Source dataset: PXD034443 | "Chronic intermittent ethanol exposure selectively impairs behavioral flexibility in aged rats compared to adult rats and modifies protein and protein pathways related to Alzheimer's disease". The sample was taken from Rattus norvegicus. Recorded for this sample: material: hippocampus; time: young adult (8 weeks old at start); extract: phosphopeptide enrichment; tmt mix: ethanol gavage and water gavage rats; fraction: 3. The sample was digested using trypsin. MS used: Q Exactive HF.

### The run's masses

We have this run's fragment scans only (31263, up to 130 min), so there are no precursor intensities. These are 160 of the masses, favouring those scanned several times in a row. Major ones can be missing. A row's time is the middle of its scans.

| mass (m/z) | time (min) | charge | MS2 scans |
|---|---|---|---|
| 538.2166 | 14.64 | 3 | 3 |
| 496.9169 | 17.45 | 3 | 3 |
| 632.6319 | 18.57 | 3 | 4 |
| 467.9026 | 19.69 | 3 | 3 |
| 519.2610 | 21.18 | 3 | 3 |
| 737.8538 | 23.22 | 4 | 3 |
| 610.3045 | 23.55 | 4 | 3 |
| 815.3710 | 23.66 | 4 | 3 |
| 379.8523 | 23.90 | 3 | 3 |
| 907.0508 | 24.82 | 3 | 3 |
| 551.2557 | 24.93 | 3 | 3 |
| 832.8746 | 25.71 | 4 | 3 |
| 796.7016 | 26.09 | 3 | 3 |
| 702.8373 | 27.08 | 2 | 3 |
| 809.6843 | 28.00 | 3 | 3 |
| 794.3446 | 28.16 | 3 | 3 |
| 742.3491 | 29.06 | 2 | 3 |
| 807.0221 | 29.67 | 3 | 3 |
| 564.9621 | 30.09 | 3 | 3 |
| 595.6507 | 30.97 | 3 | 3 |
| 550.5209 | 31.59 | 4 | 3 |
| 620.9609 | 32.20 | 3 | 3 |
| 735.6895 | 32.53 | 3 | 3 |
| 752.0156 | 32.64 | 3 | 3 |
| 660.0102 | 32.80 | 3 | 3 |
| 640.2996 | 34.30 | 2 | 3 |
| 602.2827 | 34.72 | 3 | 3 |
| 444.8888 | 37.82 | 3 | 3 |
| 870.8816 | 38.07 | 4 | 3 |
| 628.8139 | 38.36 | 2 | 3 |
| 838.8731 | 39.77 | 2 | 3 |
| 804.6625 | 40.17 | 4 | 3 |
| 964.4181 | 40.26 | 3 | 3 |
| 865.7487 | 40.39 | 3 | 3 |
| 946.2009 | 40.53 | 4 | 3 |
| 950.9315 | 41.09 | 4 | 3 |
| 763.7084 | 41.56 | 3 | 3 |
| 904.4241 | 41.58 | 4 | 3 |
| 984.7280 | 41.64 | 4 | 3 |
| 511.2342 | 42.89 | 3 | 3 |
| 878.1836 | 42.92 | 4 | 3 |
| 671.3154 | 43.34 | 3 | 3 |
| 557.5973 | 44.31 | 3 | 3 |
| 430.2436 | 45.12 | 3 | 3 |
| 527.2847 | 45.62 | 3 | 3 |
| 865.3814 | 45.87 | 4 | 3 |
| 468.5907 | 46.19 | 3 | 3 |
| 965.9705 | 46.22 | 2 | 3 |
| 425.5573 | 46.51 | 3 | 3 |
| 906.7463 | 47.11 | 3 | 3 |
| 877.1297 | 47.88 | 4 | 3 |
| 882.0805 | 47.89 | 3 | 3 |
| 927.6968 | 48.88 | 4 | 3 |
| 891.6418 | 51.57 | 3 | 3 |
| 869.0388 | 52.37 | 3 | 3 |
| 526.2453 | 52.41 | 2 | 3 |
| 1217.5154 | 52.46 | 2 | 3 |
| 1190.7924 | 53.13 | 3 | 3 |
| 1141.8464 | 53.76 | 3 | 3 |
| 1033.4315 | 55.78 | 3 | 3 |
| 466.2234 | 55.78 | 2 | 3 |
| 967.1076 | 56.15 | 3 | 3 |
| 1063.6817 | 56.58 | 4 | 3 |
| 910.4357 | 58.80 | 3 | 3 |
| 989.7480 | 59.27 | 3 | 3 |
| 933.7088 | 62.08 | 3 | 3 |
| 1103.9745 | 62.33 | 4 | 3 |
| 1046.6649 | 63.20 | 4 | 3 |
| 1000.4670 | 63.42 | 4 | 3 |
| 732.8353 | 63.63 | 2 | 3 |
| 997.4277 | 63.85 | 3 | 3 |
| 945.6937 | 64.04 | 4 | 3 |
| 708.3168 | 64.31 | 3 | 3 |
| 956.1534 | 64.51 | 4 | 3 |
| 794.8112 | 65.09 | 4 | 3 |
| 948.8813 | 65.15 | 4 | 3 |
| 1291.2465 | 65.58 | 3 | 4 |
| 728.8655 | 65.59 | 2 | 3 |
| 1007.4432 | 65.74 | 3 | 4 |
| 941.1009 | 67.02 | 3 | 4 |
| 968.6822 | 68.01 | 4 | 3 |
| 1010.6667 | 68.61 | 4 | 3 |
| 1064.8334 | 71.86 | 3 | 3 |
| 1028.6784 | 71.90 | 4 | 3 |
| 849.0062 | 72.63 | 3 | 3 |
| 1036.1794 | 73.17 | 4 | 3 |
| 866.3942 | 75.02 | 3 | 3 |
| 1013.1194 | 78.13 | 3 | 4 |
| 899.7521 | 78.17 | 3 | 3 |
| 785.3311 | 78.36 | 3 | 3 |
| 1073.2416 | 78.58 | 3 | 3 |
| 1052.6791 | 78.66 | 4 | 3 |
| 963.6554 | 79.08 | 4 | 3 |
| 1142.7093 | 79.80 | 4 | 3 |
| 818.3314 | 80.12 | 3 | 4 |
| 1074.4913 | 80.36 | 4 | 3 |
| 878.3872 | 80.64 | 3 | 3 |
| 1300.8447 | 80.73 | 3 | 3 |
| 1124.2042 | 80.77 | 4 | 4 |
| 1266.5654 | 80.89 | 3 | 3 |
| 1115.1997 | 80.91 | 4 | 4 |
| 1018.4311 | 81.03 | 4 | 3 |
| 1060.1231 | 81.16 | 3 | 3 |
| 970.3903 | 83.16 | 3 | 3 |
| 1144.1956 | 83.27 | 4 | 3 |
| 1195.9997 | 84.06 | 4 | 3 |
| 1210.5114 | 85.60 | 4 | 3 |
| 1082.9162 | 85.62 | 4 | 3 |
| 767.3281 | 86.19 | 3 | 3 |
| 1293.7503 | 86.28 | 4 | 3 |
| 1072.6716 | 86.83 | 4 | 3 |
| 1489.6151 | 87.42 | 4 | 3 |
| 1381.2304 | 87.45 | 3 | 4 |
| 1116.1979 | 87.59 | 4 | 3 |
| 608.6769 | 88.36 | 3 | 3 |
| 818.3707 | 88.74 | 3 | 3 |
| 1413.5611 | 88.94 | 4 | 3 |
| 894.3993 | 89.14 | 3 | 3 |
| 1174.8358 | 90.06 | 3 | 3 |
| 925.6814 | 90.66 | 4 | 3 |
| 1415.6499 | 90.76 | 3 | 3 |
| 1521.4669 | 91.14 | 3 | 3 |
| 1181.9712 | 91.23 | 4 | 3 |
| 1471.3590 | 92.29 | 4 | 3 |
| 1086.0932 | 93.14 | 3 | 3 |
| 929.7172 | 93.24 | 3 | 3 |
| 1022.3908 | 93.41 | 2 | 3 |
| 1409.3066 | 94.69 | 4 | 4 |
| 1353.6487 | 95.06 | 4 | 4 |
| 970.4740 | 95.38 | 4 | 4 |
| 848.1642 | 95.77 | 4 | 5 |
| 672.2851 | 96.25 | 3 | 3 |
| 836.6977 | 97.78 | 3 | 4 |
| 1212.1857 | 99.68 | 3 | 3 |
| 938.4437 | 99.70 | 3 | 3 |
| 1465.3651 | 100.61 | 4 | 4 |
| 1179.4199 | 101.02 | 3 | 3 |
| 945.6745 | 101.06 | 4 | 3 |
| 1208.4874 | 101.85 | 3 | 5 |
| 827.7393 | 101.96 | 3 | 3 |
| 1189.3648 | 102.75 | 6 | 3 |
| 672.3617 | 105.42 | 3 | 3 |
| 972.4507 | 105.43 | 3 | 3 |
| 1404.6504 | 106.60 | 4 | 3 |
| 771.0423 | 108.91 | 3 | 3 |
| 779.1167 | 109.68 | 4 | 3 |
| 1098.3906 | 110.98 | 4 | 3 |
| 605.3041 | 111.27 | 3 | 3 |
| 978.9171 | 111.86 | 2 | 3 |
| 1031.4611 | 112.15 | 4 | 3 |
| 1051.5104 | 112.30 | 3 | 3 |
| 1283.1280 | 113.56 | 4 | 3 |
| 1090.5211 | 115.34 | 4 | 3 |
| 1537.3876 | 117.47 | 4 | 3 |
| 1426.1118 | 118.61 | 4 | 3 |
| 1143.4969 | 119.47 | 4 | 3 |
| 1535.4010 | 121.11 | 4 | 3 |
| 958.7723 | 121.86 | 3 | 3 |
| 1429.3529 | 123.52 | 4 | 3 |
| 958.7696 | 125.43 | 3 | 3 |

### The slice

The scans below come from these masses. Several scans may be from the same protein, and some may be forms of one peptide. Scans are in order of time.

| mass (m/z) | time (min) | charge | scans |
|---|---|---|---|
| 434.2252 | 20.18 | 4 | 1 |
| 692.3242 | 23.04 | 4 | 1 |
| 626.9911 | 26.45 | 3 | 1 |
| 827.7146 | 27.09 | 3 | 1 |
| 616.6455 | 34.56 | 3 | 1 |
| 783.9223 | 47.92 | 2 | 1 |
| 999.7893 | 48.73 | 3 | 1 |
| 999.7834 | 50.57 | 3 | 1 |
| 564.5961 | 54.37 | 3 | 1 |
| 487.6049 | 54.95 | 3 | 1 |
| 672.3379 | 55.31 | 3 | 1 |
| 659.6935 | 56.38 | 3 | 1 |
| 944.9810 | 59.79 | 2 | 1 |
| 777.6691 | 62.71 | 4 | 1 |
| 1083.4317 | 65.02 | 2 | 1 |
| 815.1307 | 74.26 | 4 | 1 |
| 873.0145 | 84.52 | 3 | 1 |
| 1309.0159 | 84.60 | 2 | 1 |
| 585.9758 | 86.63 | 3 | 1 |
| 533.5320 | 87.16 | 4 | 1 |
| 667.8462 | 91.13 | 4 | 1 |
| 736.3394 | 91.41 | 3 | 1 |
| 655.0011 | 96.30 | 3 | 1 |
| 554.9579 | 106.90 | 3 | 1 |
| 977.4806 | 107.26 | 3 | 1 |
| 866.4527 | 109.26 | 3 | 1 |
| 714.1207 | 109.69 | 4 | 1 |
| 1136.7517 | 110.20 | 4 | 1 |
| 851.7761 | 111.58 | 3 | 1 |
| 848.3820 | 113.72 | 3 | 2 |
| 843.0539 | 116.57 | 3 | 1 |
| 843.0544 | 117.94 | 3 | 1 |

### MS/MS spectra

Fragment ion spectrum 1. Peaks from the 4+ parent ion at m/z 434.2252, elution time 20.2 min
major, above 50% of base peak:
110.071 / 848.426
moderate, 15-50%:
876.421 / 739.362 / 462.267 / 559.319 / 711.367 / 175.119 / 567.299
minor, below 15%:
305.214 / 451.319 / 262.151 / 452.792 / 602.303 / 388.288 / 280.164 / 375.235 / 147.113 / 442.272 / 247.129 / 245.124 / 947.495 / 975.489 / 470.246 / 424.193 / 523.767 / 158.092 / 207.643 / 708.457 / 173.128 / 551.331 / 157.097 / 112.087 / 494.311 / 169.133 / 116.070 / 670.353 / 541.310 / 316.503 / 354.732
First choice: (tmtpro)-HC(cam)HHVAEPSLSR
Chance of being right: 0.99
Protein: F-box/LRR-repeat protein 15 (Fbxl15, D4ABB4)
Labelled peaks: y1 at 175.119, y2 at 262.151, y3 at 375.235, y4 at 462.267, y5 at 559.319, y5 2+ at 280.164, b1 at 442.272, b2 at 602.303, b3 at 739.362, b4 at 876.421, b5 at 975.489, b6 2+ at 523.767, y1-NH3 at 158.092, y2-NH3 at 245.124, y5-H2O at 541.310, y6-H2O at 670.353, a3 at 711.367, a4 at 848.426, a5 at 947.495, imm H at 110.071, imm R-NH3 at 112.087, tag ion at 305.214

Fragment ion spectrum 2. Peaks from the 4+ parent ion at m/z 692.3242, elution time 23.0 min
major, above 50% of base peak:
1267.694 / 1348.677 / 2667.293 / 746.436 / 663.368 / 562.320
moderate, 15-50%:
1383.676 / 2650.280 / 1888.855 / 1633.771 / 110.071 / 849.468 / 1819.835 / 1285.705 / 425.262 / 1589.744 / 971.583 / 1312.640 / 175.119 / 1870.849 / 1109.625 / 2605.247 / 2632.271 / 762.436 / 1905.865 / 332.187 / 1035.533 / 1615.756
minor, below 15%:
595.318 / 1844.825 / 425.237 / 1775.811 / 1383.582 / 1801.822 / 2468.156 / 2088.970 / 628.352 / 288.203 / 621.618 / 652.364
First choice: (tmtpro)-ERREEQTDTS(ph)DGESVTHHIR
Chance of being right: 0.70
Alternatives: (tmtpro)-ERREEQTDT(ph)SDGESVTHHIR (confidence 0.15); (tmtpro)-ERREEQT(ph)DTSDGESVTHHIR (confidence 0.05)
Protein: Guanine nucleotide-binding protein-like 1 (Gnl1, Q6MG06)
Labelled peaks for the first candidate: y1 at 175.119, y2 at 288.203, y3 at 425.262, y4 at 562.320, y5 at 663.368, y5 2+ at 332.187, y6 at 762.436, y7 at 849.468, y7 2+ at 425.237, y9 at 1035.533, b8 at 1348.677, b11-H3PO4 at 1633.771, b13-H3PO4 at 1819.835, imm H at 110.071

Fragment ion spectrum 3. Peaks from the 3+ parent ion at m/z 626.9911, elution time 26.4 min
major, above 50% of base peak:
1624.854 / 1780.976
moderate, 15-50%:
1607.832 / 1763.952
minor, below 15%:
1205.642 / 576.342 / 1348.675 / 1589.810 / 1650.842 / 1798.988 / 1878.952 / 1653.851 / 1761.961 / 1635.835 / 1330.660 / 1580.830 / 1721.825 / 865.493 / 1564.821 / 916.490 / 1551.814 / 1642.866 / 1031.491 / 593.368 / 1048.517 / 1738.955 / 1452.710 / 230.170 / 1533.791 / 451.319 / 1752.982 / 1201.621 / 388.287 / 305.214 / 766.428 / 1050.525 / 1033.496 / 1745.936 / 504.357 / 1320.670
First choice: (tmtpro)-RDS(ph)RDVGEEK(tmtpro)
Chance of being right: 0.90
Protein: Ankyrin 1 (Ank1, A0A8I5ZJ94)
Labelled peaks: y1 at 451.319, y4 at 766.428, y5 at 865.493, b2 at 576.342, y8-H3PO4 at 1205.642, y9-H3PO4 at 1320.670, b5-H3PO4 at 916.490, b8-H3PO4 at 1201.621, b9-H3PO4 at 1330.660, parent at 1878.952, tag ion at 305.214

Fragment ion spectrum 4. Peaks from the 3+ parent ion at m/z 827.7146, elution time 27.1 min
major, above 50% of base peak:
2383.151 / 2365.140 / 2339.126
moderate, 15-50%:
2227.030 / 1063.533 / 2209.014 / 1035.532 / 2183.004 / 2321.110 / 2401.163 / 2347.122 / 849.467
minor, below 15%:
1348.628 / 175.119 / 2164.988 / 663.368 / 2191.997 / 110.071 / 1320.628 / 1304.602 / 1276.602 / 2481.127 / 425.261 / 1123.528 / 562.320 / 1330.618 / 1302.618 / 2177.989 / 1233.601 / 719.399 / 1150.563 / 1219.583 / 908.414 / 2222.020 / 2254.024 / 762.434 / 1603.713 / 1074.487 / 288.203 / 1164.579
First choice: (tmtpro)-REEQTDTS(ph)DGESVTHHIR
Chance of being right: 0.98
Protein: Guanine nucleotide-binding protein-like 1 (Gnl1, Q6MG06)
Labelled peaks: y1 at 175.119, y2 at 288.203, y3 at 425.261, y4 at 562.320, y5 at 663.368, y6 at 762.434, y7 at 849.467, y9 at 1035.532, y10 at 1150.563, b3 at 719.399, b6 at 1063.533, b7 at 1164.579, y11-H3PO4 at 1219.583, y12-H3PO4 at 1320.628, b8-H3PO4 at 1233.601, b9-H3PO4 at 1348.628, parent at 2481.127, imm H at 110.071

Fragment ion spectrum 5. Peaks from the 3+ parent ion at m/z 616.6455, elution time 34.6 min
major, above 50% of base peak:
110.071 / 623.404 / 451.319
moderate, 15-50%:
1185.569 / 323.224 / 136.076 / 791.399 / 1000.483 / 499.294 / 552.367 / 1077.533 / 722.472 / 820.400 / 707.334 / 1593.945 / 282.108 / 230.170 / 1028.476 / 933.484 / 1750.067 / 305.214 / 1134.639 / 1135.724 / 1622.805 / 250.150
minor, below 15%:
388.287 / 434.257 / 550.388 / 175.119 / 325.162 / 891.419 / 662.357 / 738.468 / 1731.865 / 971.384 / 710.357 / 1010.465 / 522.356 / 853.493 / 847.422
First choice: (tmtpro)-MSDS(ph)PSHVATK(tmtpro)
Chance of being right: 0.80
Alternatives: (tmtpro)-MS(ph)DSPSHVATK(tmtpro) (confidence 0.15)
Protein: HEAT repeat containing 5B (Heatr5b, A0ABK0LGW6)
Labelled peaks for the first candidate: y1 at 451.319, y2 at 552.367, y3 at 623.404, y4 at 722.472, b4-H3PO4 at 707.334, b6-H3PO4 at 891.419, b6-H2O at 971.384, b7-H3PO4 at 1028.476, imm H at 110.071, tag ion at 305.214

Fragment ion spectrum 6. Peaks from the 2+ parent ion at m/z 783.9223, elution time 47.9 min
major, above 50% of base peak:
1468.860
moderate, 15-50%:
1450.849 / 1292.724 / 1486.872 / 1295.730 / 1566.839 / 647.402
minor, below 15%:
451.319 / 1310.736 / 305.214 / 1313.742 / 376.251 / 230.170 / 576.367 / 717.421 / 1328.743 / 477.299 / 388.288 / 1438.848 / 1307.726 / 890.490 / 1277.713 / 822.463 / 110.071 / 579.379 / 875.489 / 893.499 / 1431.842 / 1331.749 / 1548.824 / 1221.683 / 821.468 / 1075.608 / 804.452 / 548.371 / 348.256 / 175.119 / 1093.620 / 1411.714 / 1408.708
First choice: (tmtpro)-ATVASSS(ph)QK(tmtpro)
Chance of being right: 0.90
Protein: Septin-9 (Septin9, A6HL12)
Labelled peaks: y1 at 451.319, y2 at 579.379, b1 at 376.251, b2 at 477.299, b3 at 576.367, b4 at 647.402, b6 at 821.468, y5-H3PO4 at 822.463, y6-H3PO4 at 893.499, y8-H3PO4 at 1093.620, b7-H3PO4 at 890.490, a1 at 348.256, a3 at 548.371, parent at 1566.839, tag ion at 305.214

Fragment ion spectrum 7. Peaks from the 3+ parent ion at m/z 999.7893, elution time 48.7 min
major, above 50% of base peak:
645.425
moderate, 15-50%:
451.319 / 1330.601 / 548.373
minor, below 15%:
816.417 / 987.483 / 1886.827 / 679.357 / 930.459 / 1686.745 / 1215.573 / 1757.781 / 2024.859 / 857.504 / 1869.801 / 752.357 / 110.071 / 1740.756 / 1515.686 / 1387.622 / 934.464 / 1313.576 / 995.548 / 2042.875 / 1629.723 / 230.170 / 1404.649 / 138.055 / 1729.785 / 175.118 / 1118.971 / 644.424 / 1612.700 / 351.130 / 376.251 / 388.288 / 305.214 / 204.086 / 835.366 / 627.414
First choice: (tmtpro)-ASSEHNGPMDGQNGAESS(ph)PDPPK(tmtpro)
Chance of being right: 0.85
Alternatives: (tmtpro)-ASSEHNGPMDGQNGAES(ph)SPDPPK(tmtpro) (confidence 0.15)
Protein: Heat shock 70 kDa protein 4L (Hspa4l, F7F2F3)
Labelled peaks for the first candidate: y1 at 451.319, y2 at 548.373, y3 at 645.425, y5 at 857.504, b1 at 376.251, b4 at 679.357, b5 at 816.417, b6 at 930.459, b7 at 987.483, b9 at 1215.573, b10 at 1330.601, b11 at 1387.622, b12 at 1515.686, b13 at 1629.723, b14 at 1686.745, b15 at 1757.781, b16 at 1886.827, y3-H2O at 627.414, b10-NH3 at 1313.576, b13-NH3 at 1612.700, b14-NH3 2+ at 835.366, b15-NH3 at 1740.756, b16-NH3 at 1869.801, b18-H3PO4 at 2042.875, a15 at 1729.785, imm H at 110.071, tag ion at 305.214

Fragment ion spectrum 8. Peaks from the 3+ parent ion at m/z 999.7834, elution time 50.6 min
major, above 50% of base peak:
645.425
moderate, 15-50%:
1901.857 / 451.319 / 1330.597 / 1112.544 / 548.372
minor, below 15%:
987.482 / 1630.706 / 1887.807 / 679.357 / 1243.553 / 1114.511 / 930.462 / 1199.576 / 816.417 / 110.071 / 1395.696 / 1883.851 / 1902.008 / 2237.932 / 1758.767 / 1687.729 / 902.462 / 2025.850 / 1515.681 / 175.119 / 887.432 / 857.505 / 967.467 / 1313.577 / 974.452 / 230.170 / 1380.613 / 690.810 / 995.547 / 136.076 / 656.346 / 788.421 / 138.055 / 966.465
The same precursor as scan 7, but 2 min later. Recurring here: that scan's b6, b7, b10, b12, y1, y2, y3 and y5.
First choice: (tmtpro)-ASSEHNGPMDGQNGAESS(ph)PDPPK(tmtpro)
Chance of being right: 0.70
Alternatives: (tmtpro)-ASSEHNGPMDGQNGAES(ph)SPDPPK(tmtpro) (confidence 0.20)
Protein: Heat shock 70 kDa protein 4L (Hspa4l, F7F2F3)
Labelled peaks for the first candidate: y1 at 451.319, y2 at 548.372, y3 at 645.425, y5 at 857.505, b4 at 679.357, b5 at 816.417, b6 at 930.462, b7 at 987.482, b10 at 1330.597, b12 at 1515.681, b10-NH3 at 1313.577, a5 at 788.421, a6 at 902.462, imm H at 110.071

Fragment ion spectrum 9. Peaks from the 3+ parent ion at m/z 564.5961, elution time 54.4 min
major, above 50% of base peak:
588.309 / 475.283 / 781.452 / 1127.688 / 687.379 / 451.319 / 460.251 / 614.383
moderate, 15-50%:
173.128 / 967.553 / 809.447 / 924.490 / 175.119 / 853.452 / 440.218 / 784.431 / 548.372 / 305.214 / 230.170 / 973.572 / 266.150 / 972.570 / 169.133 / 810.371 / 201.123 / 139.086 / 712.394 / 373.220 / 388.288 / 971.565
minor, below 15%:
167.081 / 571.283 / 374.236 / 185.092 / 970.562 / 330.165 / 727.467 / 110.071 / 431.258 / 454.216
First choice: (tmtpro)-S(ph)TPAS(ph)PVQSPTR
Chance of being right: 0.70
Alternatives: (tmtpro)-ST(ph)PAS(ph)PVQSPTR (confidence 0.30)
Protein: Beta-adducin (Add2, Q05764)
Labelled peaks for the first candidate: y1 at 175.119, y3 at 373.220, y4 at 460.251, y5 at 588.309, y6 at 687.379, y7 at 784.431, y5-NH3 at 571.283, y8-H3PO4 at 853.452, y9-H3PO4 at 924.490, b2-H3PO4 at 475.283, b5-H3PO4 at 810.371, tag ion at 305.214

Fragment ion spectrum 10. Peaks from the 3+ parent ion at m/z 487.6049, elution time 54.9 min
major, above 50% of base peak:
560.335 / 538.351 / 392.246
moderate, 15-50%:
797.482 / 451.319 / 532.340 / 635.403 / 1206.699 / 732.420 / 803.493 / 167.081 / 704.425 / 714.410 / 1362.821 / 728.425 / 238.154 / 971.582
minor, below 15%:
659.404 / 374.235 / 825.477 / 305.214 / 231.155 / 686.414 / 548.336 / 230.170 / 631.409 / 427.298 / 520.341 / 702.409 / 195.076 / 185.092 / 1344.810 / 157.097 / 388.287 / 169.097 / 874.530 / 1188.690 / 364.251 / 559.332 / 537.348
First choice: (tmtpro)-SPAVS(ph)PSK(tmtpro)
Chance of being right: 0.99
Protein: Beta-adducin (Add2, Q05764)
Labelled peaks: y1 at 451.319, y2 at 538.351, y3 at 635.403, b1 at 392.246, b3 at 560.335, b4 at 659.404, y2-H2O at 520.341, y4-H3PO4 at 704.425, y5-H3PO4 at 803.493, y6-H3PO4 at 874.530, y7-H3PO4 at 971.582, b5-H3PO4 at 728.425, b6-H3PO4 at 825.477, a1 at 364.251, a3 at 532.340, a4 at 631.409, int. PS-CO at 157.097, int. PS-H2O at 167.081, int. PA at 169.097, int. PS at 185.092, tag ion at 305.214

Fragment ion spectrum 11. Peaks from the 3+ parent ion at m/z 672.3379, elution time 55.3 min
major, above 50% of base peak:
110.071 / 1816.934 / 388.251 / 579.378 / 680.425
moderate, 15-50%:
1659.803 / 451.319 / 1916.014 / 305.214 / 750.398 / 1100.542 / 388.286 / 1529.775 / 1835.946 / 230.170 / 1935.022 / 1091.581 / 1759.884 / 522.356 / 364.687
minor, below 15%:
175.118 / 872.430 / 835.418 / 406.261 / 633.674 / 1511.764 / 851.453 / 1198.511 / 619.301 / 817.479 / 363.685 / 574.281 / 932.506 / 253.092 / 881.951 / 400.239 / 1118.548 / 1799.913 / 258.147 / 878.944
First choice: (tmtpro)-T(ph)PEEEIDHTGAK(tmtpro)
Chance of being right: 0.99
Protein: Heat shock 70 kDa protein 4L (Hspa4l, F7F2F3)
Labelled peaks: y1 at 451.319, y2 at 522.356, y3 at 579.378, y4 at 680.425, y5 at 817.479, y6 at 932.506, y11 at 1529.775, b7 at 1198.511, y5-H2O 2+ at 400.239, y11-H2O at 1511.764, b5-H3PO4 at 872.430, b7-H3PO4 at 1100.542, b8-H3PO4 2+ at 619.301, int. DH at 253.092, imm H at 110.071, tag ion at 305.214

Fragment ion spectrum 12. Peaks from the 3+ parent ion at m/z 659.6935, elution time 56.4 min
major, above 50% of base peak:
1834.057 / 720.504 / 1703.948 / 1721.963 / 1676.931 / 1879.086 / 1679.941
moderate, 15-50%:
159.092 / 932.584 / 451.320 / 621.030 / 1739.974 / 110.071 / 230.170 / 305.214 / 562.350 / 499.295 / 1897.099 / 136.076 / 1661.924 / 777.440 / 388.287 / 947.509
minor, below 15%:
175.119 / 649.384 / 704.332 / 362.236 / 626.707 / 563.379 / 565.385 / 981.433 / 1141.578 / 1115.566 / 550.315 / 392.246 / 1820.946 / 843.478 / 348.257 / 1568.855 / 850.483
First choice: (tmtpro)-STGVQTS(ph)PDLRK(tmtpro)
Chance of being right: 0.85
Alternatives: (tmtpro)-STGVQT(ph)SPDLRK(tmtpro) (confidence 0.10)
Protein: Inhibitory synaptic factor 2A (Insyn2a, A0ABK0LF46)
Labelled peaks for the first candidate: y1 at 451.320, y3 at 720.504, y5 at 932.584, b1 at 392.246, b3 at 550.315, b4 at 649.384, b5 at 777.440, b7-H3PO4 at 947.509, tag ion at 305.214

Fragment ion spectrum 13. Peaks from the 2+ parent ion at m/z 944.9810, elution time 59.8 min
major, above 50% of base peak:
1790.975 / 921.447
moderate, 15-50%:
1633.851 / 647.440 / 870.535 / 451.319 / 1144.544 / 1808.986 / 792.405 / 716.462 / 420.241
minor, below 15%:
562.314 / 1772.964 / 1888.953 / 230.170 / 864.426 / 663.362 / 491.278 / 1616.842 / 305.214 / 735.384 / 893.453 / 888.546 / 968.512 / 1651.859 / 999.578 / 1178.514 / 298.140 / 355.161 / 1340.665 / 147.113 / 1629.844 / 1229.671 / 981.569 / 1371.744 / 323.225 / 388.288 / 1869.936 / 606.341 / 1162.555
First choice: (tmtpro)-DAATEEPGS(ph)PVK(tmtpro)
Chance of being right: 0.99
Protein: Beta-adducin (Add2, Q05764)
Labelled peaks: y1 at 451.319, y3 at 647.440, y6 at 968.512, b1 at 420.241, b2 at 491.278, b3 at 562.314, b4 at 663.362, b5 at 792.405, b6 at 921.447, y4-H3PO4 at 716.462, y6-H3PO4 at 870.535, y7-H3PO4 at 999.578, y9-H3PO4 at 1229.671, y11-H3PO4 at 1371.744, b9-H3PO4 at 1144.544, b11-H3PO4 at 1340.665, a6 at 893.453, parent at 1888.953, tag ion at 305.214

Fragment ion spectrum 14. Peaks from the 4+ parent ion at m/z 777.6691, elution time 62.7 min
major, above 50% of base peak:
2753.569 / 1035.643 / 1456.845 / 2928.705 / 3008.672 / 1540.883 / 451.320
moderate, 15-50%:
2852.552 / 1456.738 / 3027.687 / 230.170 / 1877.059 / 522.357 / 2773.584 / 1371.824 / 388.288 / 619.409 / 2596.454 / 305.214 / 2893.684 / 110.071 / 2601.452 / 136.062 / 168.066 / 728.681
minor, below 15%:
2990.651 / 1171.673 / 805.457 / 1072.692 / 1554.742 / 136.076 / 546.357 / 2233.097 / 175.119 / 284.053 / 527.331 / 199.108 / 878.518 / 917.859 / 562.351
First choice: (tmtpro)-AGTK(tmtpro)S(ph)PAVS(ph)PSK(tmtpro)ASEDAK(tmtpro)
Chance of being right: 0.80
Alternatives: (tmtpro)-AGT(ph)K(tmtpro)SPAVS(ph)PSK(tmtpro)ASEDAK(tmtpro) (confidence 0.05); anything else (confidence 0.15)
Protein: Beta-adducin (Add2, Q05764)
Labelled peaks for the first candidate: y1 at 451.320, y2 at 522.357, y9 at 1540.883, y10-H3PO4 2+ at 805.457, y13-H3PO4 at 1877.059, b5-H3PO4 at 1035.643, tag ion at 305.214

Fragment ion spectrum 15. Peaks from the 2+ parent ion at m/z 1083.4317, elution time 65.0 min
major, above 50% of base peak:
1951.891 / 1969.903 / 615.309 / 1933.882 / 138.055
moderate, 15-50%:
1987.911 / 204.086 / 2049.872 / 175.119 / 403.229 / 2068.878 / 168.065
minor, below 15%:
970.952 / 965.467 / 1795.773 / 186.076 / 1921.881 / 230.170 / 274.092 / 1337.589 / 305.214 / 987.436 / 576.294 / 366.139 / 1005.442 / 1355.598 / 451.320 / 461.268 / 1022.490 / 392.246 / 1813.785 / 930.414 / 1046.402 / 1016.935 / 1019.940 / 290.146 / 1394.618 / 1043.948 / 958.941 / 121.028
First choice: (tmtpro)-SS(ph)DEENGPPSS(ph)PDLDR
Chance of being right: 0.85
Alternatives: (tmtpro)-SS(ph)DEENGPPS(ph)SPDLDR (confidence 0.10)
Protein: AKT1 substrate 1 (Proline-rich) (Predicted), isoform CRA_e (Akt1s1_predicted, A6JAT0)
Labelled peaks for the first candidate: y1 at 175.119, y2 at 290.146, y3 at 403.229, y5 at 615.309, b1 at 392.246, b6 at 1046.402, y9-H3PO4 at 965.467, y10-H3PO4 at 1022.490, y13-H3PO4 at 1394.618, b2-H3PO4 at 461.268, b3-H3PO4 at 576.294, b7-H3PO4 at 1005.442, tag ion at 305.214

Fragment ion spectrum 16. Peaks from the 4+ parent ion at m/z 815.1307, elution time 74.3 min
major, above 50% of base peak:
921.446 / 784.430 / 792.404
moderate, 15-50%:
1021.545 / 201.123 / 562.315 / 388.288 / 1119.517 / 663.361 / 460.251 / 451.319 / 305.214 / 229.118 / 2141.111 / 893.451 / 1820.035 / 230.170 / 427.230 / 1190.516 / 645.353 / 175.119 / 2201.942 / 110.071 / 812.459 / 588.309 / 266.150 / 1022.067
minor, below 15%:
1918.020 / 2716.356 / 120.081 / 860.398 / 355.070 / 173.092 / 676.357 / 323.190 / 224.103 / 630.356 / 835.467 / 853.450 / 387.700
Relative to scan 13, the neutral mass is about 1368.55 Da heavier. Recurring here: scan 13's b3, b4, b5 and b6.
First choice: (tmtpro)-DAATEEPGS(ph)PVK(tmtpro)ST(ph)PAS(ph)PVQSPTR
Chance of being right: 0.55
Alternatives: (tmtpro)-DAATEEPGS(ph)PVK(tmtpro)S(ph)TPAS(ph)PVQSPTR (confidence 0.35); anything else (confidence 0.10)
Protein: Beta-adducin (Add2, Q05764)
Labelled peaks for the first candidate: y1 at 175.119, y4 at 460.251, y5 at 588.309, y7 at 784.430, y10 at 1119.517, b3 at 562.315, b4 at 663.361, b5 at 792.404, b6 at 921.446, y8-H3PO4 at 853.450, y8-H3PO4 2+ at 427.230, y10-H3PO4 at 1021.545, y15-H3PO4 at 1918.020, b4-H2O at 645.353, a6 at 893.451, int. AT at 173.092, tag ion at 305.214

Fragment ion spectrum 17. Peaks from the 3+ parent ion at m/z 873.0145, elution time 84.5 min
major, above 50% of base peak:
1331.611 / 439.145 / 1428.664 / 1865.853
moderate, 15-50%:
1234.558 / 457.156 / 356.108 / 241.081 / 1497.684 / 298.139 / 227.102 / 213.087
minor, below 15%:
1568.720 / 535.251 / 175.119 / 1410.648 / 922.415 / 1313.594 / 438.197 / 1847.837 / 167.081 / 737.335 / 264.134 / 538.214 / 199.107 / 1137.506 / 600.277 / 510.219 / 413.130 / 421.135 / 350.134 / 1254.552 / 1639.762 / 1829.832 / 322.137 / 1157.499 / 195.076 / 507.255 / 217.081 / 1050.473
First choice: (ac)-S(ph)EDTVPEAAS(ph)PPPSQGQHYFDR
Chance of being right: 0.98
Protein: Beta-adducin (Add2, Q05764)
Labelled peaks: y1 at 175.119, y4 at 600.277, y5 at 737.335, y7 at 922.415, y8 at 1050.473, y9 at 1137.506, y10 at 1234.558, y11 at 1331.611, y12 at 1428.664, y11-H2O at 1313.594, y12-H2O at 1410.648, y13-H3PO4 at 1497.684, y14-H3PO4 at 1568.720, y15-H3PO4 at 1639.762, y17-H3PO4 at 1865.853, b2-H3PO4 at 241.081, b3-H3PO4 at 356.108, b4-H3PO4 at 457.156, int. PE-CO at 199.107, int. DT at 217.081, int. PE at 227.102, int. PEA at 298.139, int. PPPSQ at 507.255

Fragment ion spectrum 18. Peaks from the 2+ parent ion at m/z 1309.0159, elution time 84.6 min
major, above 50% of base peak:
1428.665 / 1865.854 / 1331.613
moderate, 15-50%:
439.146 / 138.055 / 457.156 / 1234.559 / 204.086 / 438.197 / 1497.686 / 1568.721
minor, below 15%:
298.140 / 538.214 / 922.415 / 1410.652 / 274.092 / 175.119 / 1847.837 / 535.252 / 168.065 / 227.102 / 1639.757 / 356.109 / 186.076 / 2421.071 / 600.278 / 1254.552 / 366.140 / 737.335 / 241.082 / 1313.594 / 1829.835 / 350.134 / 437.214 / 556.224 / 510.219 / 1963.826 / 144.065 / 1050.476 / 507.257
The same neutral mass as scan 17, at another charge and at about the same time. Recurring here: scan 17's y1, y4, y5, y7, y8, y10, y11 and y12.
First choice: (ac)-S(ph)EDTVPEAAS(ph)PPPSQGQHYFDR
Chance of being right: 0.95
Protein: Beta-adducin (Add2, Q05764)
Labelled peaks: y1 at 175.119, y3 at 437.214, y4 at 600.278, y5 at 737.335, y7 at 922.415, y8 at 1050.476, y10 at 1234.559, y11 at 1331.613, y12 at 1428.665, y17 at 1963.826, y11-H2O at 1313.594, y12-H2O at 1410.652, y13-H3PO4 at 1497.686, y14-H3PO4 at 1568.721, y15-H3PO4 at 1639.757, y17-H3PO4 at 1865.854, b2-H3PO4 at 241.082, b3-H3PO4 at 356.109, b4-H3PO4 at 457.156, b5-H3PO4 at 556.224, int. PE at 227.102, int. PEA at 298.140, int. PPPSQ at 507.257

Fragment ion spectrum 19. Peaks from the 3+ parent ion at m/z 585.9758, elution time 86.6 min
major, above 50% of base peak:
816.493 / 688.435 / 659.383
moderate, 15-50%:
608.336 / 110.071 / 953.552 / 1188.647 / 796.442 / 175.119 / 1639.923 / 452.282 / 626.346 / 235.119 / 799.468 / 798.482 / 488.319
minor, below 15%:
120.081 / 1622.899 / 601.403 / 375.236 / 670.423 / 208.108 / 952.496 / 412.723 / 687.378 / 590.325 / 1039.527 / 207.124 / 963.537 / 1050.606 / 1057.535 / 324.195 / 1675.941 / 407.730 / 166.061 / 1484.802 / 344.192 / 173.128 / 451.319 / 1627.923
First choice: (tmtpro)-FSS(ph)PHQSLLSIR
Chance of being right: 0.75
Alternatives: (tmtpro)-FS(ph)SPHQSLLSIR (confidence 0.25)
Protein: Sodium channel protein type 2 subunit alpha (Scn2a, P04775)
Labelled peaks for the first candidate: y1 at 175.119, y3 at 375.236, y4 at 488.319, y5 at 601.403, y6 at 688.435, y7 at 816.493, y8 at 953.552, y9 at 1050.606, b1 at 452.282, y6-H2O at 670.423, y7-H2O at 798.482, y7-NH3 at 799.468, b3-H3PO4 at 608.336, b7-H3PO4 at 1057.535, int. PH-CO at 207.124, int. PH at 235.119, imm H at 110.071, imm F at 120.081

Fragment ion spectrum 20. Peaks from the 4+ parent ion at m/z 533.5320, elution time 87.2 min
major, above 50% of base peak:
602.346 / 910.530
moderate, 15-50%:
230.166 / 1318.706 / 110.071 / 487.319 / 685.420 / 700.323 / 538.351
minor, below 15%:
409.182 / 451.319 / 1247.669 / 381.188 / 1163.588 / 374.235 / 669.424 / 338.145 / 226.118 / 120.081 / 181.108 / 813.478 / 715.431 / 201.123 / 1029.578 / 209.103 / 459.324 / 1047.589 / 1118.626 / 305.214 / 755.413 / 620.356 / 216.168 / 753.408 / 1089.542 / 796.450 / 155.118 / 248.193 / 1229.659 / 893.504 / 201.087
First choice: (tmtpro)-S(ph)LDIAEAHPQFSK(tmtpro)
Chance of being right: 0.99
Protein: BR serine/threonine kinase 2 (Brsk2, A0A8I5ZLC7)
Labelled peaks: y1 at 451.319, y2 at 538.351, y3 at 685.420, y4 at 813.478, y5 at 910.530, y6 at 1047.589, y7 at 1118.626, y8 at 1247.669, y9 at 1318.706, b3 at 700.323, y4-NH3 at 796.450, y5-NH3 at 893.504, y6-H2O at 1029.578, y8-H2O at 1229.659, b2-H3PO4 at 487.319, b3-H3PO4 at 602.346, b4-H3PO4 at 715.431, int. AH-CO at 181.108, int. AE at 201.087, int. AH at 209.103, int. PQ at 226.118, int. EAH at 338.145, int. AEAH at 409.182, imm H at 110.071, imm F at 120.081, tag ion at 305.214

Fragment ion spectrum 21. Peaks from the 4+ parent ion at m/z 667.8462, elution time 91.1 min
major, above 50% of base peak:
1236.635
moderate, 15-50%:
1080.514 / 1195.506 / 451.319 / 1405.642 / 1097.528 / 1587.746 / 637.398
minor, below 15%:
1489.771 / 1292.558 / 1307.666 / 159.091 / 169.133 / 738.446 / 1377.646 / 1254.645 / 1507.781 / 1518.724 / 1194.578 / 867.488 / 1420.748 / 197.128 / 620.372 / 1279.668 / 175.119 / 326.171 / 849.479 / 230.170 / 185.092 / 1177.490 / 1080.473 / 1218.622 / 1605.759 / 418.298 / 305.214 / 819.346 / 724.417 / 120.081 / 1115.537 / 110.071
First choice: (tmtpro)-HRGS(ph)EEDPLLSPVETWK(tmtpro)
Chance of being right: 0.99
Protein: Rho GTPase-activating protein 5 (Arhgap5, A6HBI5)
Labelled peaks: y1 at 451.319, y2 at 637.398, y3 at 738.446, y4 at 867.488, b6 at 1080.473, b7 at 1195.506, b8 at 1292.558, b9 at 1405.642, b10 at 1518.724, b11 at 1605.759, y2-NH3 at 620.372, y4-H2O at 849.479, b4-H3PO4 at 724.417, b7-H3PO4 at 1097.528, b7-H2O at 1177.490, b8-H3PO4 at 1194.578, b9-H3PO4 at 1307.666, b10-H3PO4 at 1420.748, b11-H3PO4 at 1507.781, b11-H2O at 1587.746, a9 at 1377.646, int. PV-CO at 169.133, int. SP at 185.092, int. PV at 197.128, int. DPL at 326.171, imm H at 110.071, imm W at 159.091, tag ion at 305.214

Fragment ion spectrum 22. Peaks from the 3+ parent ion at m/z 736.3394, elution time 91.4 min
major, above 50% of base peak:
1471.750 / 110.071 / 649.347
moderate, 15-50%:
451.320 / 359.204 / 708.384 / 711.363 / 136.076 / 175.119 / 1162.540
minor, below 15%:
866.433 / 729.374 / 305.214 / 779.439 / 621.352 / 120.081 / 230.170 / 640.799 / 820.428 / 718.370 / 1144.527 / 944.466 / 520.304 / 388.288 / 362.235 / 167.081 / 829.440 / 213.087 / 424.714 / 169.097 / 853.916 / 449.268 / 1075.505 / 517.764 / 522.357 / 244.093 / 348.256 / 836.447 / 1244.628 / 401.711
First choice: (tmtpro)-SSSYHVS(ph)MDLLEDPSR
Chance of being right: 0.80
Alternatives: (tmtpro)-S(ph)SSYHVSMDLLEDPSR (confidence 0.05); (tmtpro)-SSS(ph)YHVSMDLLEDPSR (confidence 0.05)
Protein: Sodium channel protein type 2 subunit alpha (Scn2a, P04775)
Labelled peaks for the first candidate: y1 at 175.119, y3 at 359.204, y7 at 829.440, y8 at 944.466, y9 at 1075.505, b4 at 729.374, b5 at 866.433, y10-H3PO4 at 1144.527, b4-H2O at 711.363, b5-H2O 2+ at 424.714, b7-H3PO4 2+ at 517.764, b9-H3PO4 2+ at 640.799, imm H at 110.071, imm Y at 136.076, tag ion at 305.214

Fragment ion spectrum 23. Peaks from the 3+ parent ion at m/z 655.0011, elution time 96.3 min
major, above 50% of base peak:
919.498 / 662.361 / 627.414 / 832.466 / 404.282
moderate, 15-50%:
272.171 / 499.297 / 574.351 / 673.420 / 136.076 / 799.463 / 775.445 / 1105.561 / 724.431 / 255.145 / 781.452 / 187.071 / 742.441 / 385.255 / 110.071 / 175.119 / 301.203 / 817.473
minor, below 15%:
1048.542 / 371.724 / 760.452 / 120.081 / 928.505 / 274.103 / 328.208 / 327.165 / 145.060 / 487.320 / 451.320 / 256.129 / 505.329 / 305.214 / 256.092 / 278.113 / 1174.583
First choice: (tmtpro)-VTS(ph)VSGESGLYNLPR
Chance of being right: 0.85
Alternatives: (tmtpro)-VTSVS(ph)GESGLYNLPR (confidence 0.10)
Protein: GRB2-associated binding protein 1 (Gab1, A0ABK0M2Z7)
Labelled peaks for the first candidate: y1 at 175.119, y2 at 272.171, y3 at 385.255, y4 at 499.297, y5 at 662.361, y6 at 775.445, y7 at 832.466, y8 at 919.498, y9 at 1048.542, y10 at 1105.561, b1 at 404.282, b2 at 505.329, y2-NH3 at 255.145, y11-H2O at 1174.583, b2-H2O at 487.320, b3-H3PO4 at 574.351, b4-H3PO4 at 673.420, b5-H3PO4 at 760.452, b6-H3PO4 at 817.473, int. SG at 145.060, int. GE at 187.071, int. SGE-H2O at 256.092, int. SGE at 274.103, int. YN at 278.113, imm Y at 136.076, tag ion at 305.214

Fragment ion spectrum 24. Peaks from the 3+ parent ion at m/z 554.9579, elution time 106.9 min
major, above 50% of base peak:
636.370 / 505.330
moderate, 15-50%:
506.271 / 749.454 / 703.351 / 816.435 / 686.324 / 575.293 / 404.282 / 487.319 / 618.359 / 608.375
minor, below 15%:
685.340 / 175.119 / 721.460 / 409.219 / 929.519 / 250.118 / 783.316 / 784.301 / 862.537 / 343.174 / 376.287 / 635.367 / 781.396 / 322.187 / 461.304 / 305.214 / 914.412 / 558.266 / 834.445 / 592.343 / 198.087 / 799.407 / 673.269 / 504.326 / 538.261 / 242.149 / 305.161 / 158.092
First choice: (tmtpro)-VTMILQS(ph)PSFR
Chance of being right: 0.99
Protein: Beta-adducin (Add2, Q05764)
Labelled peaks: y1 at 175.119, y2 at 322.187, y3 at 409.219, y4 at 506.271, y5 at 673.269, y7 at 914.412, b1 at 404.282, b2 at 505.330, b3 at 636.370, b4 at 749.454, b5 at 862.537, y1-NH3 at 158.092, y2-NH3 at 305.161, y5-H3PO4 at 575.293, y6-H3PO4 at 703.351, y6-H2O at 783.316, y6-NH3 at 784.301, y7-H3PO4 at 816.435, y8-H3PO4 at 929.519, b2-H2O at 487.319, b3-H2O at 618.359, a1 at 376.287, a3 at 608.375, a4 at 721.460, int. LQ at 242.149, tag ion at 305.214

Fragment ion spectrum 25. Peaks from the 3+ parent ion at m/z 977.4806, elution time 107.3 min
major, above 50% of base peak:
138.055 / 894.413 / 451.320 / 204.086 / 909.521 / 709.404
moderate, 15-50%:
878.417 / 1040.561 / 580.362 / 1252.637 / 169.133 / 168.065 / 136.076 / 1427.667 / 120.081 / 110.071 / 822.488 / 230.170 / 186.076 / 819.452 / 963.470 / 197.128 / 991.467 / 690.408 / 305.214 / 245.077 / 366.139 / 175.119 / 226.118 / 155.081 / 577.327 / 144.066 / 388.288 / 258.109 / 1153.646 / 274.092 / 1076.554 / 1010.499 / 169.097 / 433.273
First choice: no confident match

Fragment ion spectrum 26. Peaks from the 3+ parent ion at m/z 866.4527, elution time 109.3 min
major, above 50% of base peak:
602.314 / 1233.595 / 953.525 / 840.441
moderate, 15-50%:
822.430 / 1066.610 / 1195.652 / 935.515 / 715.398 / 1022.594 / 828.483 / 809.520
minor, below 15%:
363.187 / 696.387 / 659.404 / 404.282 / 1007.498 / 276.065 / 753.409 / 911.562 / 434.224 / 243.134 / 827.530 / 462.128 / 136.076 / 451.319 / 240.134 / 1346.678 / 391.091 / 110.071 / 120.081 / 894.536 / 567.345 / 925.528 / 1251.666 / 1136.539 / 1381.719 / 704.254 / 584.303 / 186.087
First choice: (tmtpro)-ALTS(ph)PVGQLLPEGTTTETEIR
Chance of being right: 0.70
Alternatives: (tmtpro)-ALT(ph)SPVGQLLPEGTTTETEIR (confidence 0.20)
Protein: Sodium channel protein type 2 subunit alpha (Scn2a, P04775)
Labelled peaks for the first candidate: y9 at 1007.498, y10 at 1136.539, y11 at 1233.595, y12 at 1346.678, b9 at 1251.666, b4-H3PO4 at 659.404

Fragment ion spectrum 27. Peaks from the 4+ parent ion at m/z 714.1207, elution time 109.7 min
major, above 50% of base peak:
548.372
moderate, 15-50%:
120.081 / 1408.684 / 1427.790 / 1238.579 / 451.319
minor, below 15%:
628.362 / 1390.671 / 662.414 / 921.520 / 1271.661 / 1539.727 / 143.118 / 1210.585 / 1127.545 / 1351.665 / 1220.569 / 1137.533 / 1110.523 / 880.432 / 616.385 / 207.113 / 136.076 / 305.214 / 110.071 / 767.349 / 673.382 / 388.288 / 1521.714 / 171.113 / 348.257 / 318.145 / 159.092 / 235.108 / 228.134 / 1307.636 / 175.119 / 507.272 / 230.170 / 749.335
First choice: TPGTWSHITEQIGMFSFTGLNPK(tmtpro)
Chance of being right: 0.90
Protein: Aspartate aminotransferase, cytoplasmic (Got1, P13221)
Labelled peaks: y1 at 451.319, y2 at 548.372, y3 at 662.414, b7 at 767.349, b8 at 880.432, b10 at 1110.523, b11 at 1238.579, b12 at 1351.665, b13 at 1408.684, b14 at 1539.727, b7-H2O at 749.335, b11-H2O at 1220.569, b13-H2O at 1390.671, b14-H2O at 1521.714, a2 at 171.113, a3 at 228.134, a11 at 1210.585, int. FS-CO at 207.113, int. FS at 235.108, imm H at 110.071, imm F at 120.081, imm W at 159.092, tag ion at 305.214

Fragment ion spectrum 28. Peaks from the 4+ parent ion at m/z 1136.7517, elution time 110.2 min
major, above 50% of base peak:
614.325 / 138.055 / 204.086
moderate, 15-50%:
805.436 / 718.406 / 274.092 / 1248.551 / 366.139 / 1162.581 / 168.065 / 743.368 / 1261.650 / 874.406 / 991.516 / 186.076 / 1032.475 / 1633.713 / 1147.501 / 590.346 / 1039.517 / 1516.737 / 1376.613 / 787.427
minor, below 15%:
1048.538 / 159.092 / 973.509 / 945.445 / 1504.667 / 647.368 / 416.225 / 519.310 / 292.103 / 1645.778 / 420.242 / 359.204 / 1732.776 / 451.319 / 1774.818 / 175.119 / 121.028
First choice: (tmtpro)-DVAGASWGNVS(ph)GEEEEEEDGPAVLVEQQTDSAMEPTGPSR
Chance of being right: 0.99
Protein: Guanine nucleotide-binding protein-like 1 (Gnl1, Q6MG06)
Labelled peaks: y1 at 175.119, y3 at 359.204, y4 at 416.225, y6 at 614.325, y7 at 743.368, y8 at 874.406, y9 at 945.445, y10 at 1032.475, y11 at 1147.501, y12 at 1248.551, y13 at 1376.613, y14 at 1504.667, y15 at 1633.713, y16 at 1732.776, b1 at 420.242, b2 at 519.310, b3 at 590.346, b4 at 647.368, b5 at 718.406, b6 at 805.436, b7 at 991.516, b8 at 1048.538, b9 at 1162.581, b10 at 1261.650, b6-H2O at 787.427, b7-H2O at 973.509, b13-H3PO4 at 1516.737, b14-H3PO4 at 1645.778, b15-H3PO4 at 1774.818, imm W at 159.092

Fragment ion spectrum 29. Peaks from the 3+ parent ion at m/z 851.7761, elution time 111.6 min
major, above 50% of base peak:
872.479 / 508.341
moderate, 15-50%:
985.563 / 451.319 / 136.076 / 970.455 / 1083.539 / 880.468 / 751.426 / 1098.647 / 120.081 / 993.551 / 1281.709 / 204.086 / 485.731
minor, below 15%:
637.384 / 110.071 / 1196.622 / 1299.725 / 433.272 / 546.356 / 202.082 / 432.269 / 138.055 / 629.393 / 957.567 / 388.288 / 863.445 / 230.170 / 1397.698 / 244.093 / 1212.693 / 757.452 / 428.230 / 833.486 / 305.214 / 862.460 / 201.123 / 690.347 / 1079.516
First choice: (tmtpro)-QLT(ph)QDLLNSYIENEGK(tmtpro)
Chance of being right: 0.99
Protein: Heat shock 70 kDa protein 4L (Hspa4l, F7F2F3)
Labelled peaks: y1 at 451.319, y2 at 508.341, y3 at 637.384, y4 at 751.426, y5 at 880.468, y6 at 993.551, b1 at 433.272, b2 at 546.356, b5 at 970.455, b6 at 1083.539, b7 at 1196.622, b9 at 1397.698, y5-H2O at 862.460, y5-NH3 at 863.445, b3-H3PO4 at 629.393, b4-H3PO4 at 757.452, b5-H3PO4 at 872.479, b6-H3PO4 at 985.563, b7-H3PO4 at 1098.647, b8-H3PO4 at 1212.693, b9-H3PO4 at 1299.725, int. NS at 202.082, int. QD at 244.093, imm Y at 136.076, tag ion at 305.214

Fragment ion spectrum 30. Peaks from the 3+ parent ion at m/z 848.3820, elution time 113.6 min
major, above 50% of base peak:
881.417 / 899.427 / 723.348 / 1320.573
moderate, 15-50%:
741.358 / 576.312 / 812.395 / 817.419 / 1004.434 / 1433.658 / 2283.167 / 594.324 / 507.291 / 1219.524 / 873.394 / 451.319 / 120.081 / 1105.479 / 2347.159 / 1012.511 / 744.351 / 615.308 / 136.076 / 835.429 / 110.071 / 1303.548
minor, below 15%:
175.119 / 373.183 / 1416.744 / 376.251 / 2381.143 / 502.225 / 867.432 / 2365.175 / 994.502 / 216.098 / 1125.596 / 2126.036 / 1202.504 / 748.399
First choice: (tmtpro)-AMSM(ox)ASILTNTMEELEES(ph)R
Chance of being right: 0.99
Protein: Sodium channel protein type 2 subunit alpha (Scn2a, P04775)
Labelled peaks: y1 at 175.119, b1 at 376.251, b2 at 507.291, b3 at 594.324, b4 at 741.358, b5 at 812.395, b6 at 899.427, b7 at 1012.511, b8 at 1125.596, y3-H3PO4 at 373.183, y4-H3PO4 at 502.225, y5-H3PO4 at 615.308, y6-H3PO4 at 744.351, y7-H3PO4 at 873.394, y8-H3PO4 at 1004.434, y9-H3PO4 at 1105.479, y10-H3PO4 at 1219.524, y11-H3PO4 at 1320.573, y12-H3PO4 at 1433.658, b3-H2O at 576.312, b4-H2O at 723.348, b5-CH4SO at 748.399, b6-CH4SO at 835.429, b6-H2O at 881.417, b7-H2O at 994.502, int. TN at 216.098

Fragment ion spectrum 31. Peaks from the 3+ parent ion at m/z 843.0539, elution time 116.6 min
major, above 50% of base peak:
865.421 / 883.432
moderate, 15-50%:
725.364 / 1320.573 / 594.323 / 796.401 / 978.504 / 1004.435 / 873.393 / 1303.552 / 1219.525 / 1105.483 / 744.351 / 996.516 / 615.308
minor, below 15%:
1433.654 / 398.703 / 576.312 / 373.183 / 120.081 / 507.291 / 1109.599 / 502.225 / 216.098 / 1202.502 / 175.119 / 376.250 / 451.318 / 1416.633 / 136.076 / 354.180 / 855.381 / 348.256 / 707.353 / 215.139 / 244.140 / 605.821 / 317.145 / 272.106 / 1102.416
Compared with scan 30, this peptide measures about 15.98 Da lighter. Recurring here: that scan's b1, b2, b3 and y1. Shifted by that mass: scan 30's b4 to 725.364, b5 to 796.401, b6 to 883.432, b7 to 996.516, b8 to 1109.599.
First choice: (tmtpro)-AMSMASILTNTMEELEES(ph)R
Chance of being right: 0.99
Protein: Sodium channel protein type 2 subunit alpha (Scn2a, P04775)
Labelled peaks: y1 at 175.119, y8 at 1102.416, b1 at 376.250, b2 at 507.291, b3 at 594.323, b4 at 725.364, b5 at 796.401, b6 at 883.432, b7 at 996.516, b8 at 1109.599, y2-H3PO4 at 244.140, y3-H3PO4 at 373.183, y4-H3PO4 at 502.225, y5-H3PO4 at 615.308, y6-H3PO4 at 744.351, y7-H3PO4 at 873.393, y8-H3PO4 at 1004.435, y9-H3PO4 at 1105.483, y10-H3PO4 at 1219.525, y11-H3PO4 at 1320.573, y12-H3PO4 at 1433.654, b3-H2O at 576.312, b4-H2O at 707.353, b6-H2O at 865.421, b7-H2O at 978.504, a1 at 348.256, int. LT at 215.139, int. TN at 216.098, int. TNT at 317.145

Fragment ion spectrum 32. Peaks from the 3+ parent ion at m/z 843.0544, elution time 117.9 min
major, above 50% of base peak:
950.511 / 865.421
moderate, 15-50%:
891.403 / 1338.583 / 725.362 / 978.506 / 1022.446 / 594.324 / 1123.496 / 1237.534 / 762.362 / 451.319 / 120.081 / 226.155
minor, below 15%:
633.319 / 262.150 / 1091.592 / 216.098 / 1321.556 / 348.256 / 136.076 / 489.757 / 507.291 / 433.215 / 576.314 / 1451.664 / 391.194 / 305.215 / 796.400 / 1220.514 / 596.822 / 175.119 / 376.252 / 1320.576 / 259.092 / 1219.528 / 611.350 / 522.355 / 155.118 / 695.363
Same precursor as scan 31. A modification may sit on another residue here, which would move the fragments between the two sites. Shared peaks include that scan's b1, b2, b3, b4, b5 and y1.
First choice: (tmtpro)-AMSMAS(ph)ILTNTMEELEESR
Chance of being right: 0.99
Protein: Sodium channel protein type 2 subunit alpha (Scn2a, P04775)
Labelled peaks: y1 at 175.119, y2 at 262.150, y3 at 391.194, y5 at 633.319, y6 at 762.362, y7 at 891.403, y8 at 1022.446, y9 at 1123.496, y10 at 1237.534, y11 at 1338.583, y12 at 1451.664, b1 at 376.252, b2 at 507.291, b3 at 594.324, b4 at 725.362, b5 at 796.400, y10-H2O at 1219.528, y10-NH3 at 1220.514, y11-H2O at 1320.576, y11-NH3 at 1321.556, b3-H2O at 576.314, b6-H3PO4 at 865.421, b7-H3PO4 at 978.506, b8-H3PO4 at 1091.592, a1 at 348.256, int. TN at 216.098, int. EE at 259.092, tag ion at 305.215

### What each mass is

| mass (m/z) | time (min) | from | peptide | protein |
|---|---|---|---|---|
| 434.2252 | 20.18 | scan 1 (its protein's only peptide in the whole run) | (tmtpro)-HC(cam)HHVAEPSLSR | Fbxl15 (rests on one peptide) |
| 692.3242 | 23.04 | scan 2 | (tmtpro)-ERREEQTDTS(ph)DGESVTHHIR (site uncertain) | Gnl1 |
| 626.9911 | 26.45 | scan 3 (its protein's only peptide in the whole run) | (tmtpro)-RDS(ph)RDVGEEK(tmtpro) | Ank1 (rests on one peptide) |
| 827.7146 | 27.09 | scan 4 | (tmtpro)-REEQTDTS(ph)DGESVTHHIR | Gnl1 |
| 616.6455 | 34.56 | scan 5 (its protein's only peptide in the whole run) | (tmtpro)-MSDS(ph)PSHVATK(tmtpro) (site uncertain) | Heatr5b (rests on one peptide) |
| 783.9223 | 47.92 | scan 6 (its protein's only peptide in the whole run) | (tmtpro)-ATVASSS(ph)QK(tmtpro) | Septin9 (rests on one peptide) |
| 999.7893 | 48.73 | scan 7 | (tmtpro)-ASSEHNGPMDGQNGAESS(ph)PDPPK(tmtpro) (site uncertain) | Hspa4l |
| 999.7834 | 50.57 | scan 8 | (tmtpro)-ASSEHNGPMDGQNGAESS(ph)PDPPK(tmtpro) (site uncertain) | Hspa4l |
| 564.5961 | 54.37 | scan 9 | (tmtpro)-S(ph)TPAS(ph)PVQSPTR (site uncertain) | Add2 |
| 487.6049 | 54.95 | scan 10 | (tmtpro)-SPAVS(ph)PSK(tmtpro) | Add2 |
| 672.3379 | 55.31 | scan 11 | (tmtpro)-T(ph)PEEEIDHTGAK(tmtpro) | Hspa4l |
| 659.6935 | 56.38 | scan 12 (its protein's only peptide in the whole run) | (tmtpro)-STGVQTS(ph)PDLRK(tmtpro) (site uncertain) | Insyn2a (rests on one peptide) |
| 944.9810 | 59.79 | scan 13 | (tmtpro)-DAATEEPGS(ph)PVK(tmtpro) | Add2 |
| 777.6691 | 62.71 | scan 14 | (tmtpro)-AGTK(tmtpro)S(ph)PAVS(ph)PSK(tmtpro)ASEDAK(tmtpro) (site uncertain) | Add2 |
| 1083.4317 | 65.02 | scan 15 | (tmtpro)-SS(ph)DEENGPPSS(ph)PDLDR (site uncertain) | AKT1 substrate 1 (Proline-rich) (Predicted), isoform CRA_e (A6JAT0) |
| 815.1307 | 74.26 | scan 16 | (tmtpro)-DAATEEPGS(ph)PVK(tmtpro)ST(ph)PAS(ph)PVQSPTR (site uncertain) | Add2 |
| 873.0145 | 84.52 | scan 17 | (ac)-S(ph)EDTVPEAAS(ph)PPPSQGQHYFDR | Add2 |
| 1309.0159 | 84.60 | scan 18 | (ac)-S(ph)EDTVPEAAS(ph)PPPSQGQHYFDR | Add2 |
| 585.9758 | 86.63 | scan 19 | (tmtpro)-FSS(ph)PHQSLLSIR (site uncertain) | Scn2a |
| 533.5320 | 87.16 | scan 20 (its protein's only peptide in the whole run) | (tmtpro)-S(ph)LDIAEAHPQFSK(tmtpro) | Brsk2 (rests on one peptide) |
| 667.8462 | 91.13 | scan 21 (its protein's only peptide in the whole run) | (tmtpro)-HRGS(ph)EEDPLLSPVETWK(tmtpro) | Arhgap5 (rests on one peptide) |
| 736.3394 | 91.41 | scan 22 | (tmtpro)-SSSYHVS(ph)MDLLEDPSR (site uncertain) | Scn2a |
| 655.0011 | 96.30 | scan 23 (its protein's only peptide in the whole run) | (tmtpro)-VTS(ph)VSGESGLYNLPR (site uncertain) | Gab1 (rests on one peptide) |
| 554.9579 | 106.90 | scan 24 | (tmtpro)-VTMILQS(ph)PSFR | Add2 |
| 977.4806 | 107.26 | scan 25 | unassigned | - |
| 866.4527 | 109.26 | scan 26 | (tmtpro)-ALTS(ph)PVGQLLPEGTTTETEIR (site uncertain) | Scn2a |
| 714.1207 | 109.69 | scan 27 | TPGTWSHITEQIGMFSFTGLNPK(tmtpro) | Got1 |
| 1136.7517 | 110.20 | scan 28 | (tmtpro)-DVAGASWGNVS(ph)GEEEEEEDGPAVLVEQQTDSAMEPTGPSR | Gnl1 |
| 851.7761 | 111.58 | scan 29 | (tmtpro)-QLT(ph)QDLLNSYIENEGK(tmtpro) | Hspa4l |
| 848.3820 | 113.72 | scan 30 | (tmtpro)-AMSM(ox)ASILTNTMEELEES(ph)R | Scn2a |
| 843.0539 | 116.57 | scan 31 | (tmtpro)-AMSMASILTNTMEELEES(ph)R | Scn2a |
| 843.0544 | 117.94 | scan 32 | (tmtpro)-AMSMAS(ph)ILTNTMEELEESR | Scn2a |

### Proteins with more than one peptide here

- Scans 2, 4 and 28: 3 peptides of Guanine nucleotide-binding protein-like 1 (Gnl1, Q6MG06). These scans cover residues 42-61 and 314-353 of its 607 residues.
- Scans 7, 8, 11 and 29: 3 peptides of Heat shock 70 kDa protein 4L (Hspa4l, F7F2F3). These scans cover residues 724-735, 770-785 and 981-1003 of its 1017 residues.
- Scans 9, 10, 13, 14, 16, 17, 18 and 24: 7 peptides of Beta-adducin (Add2, Q05764). These scans cover residues 2-23, 54-64 and 586-627 of its 725 residues.
- Scans 19, 22, 26, 30, 31 and 32: 4 peptides of Sodium channel protein type 2 subunit alpha (Scn2a, P04775). These scans cover residues 552-563, 662-682, 686-701 and 704-722 of its 2005 residues.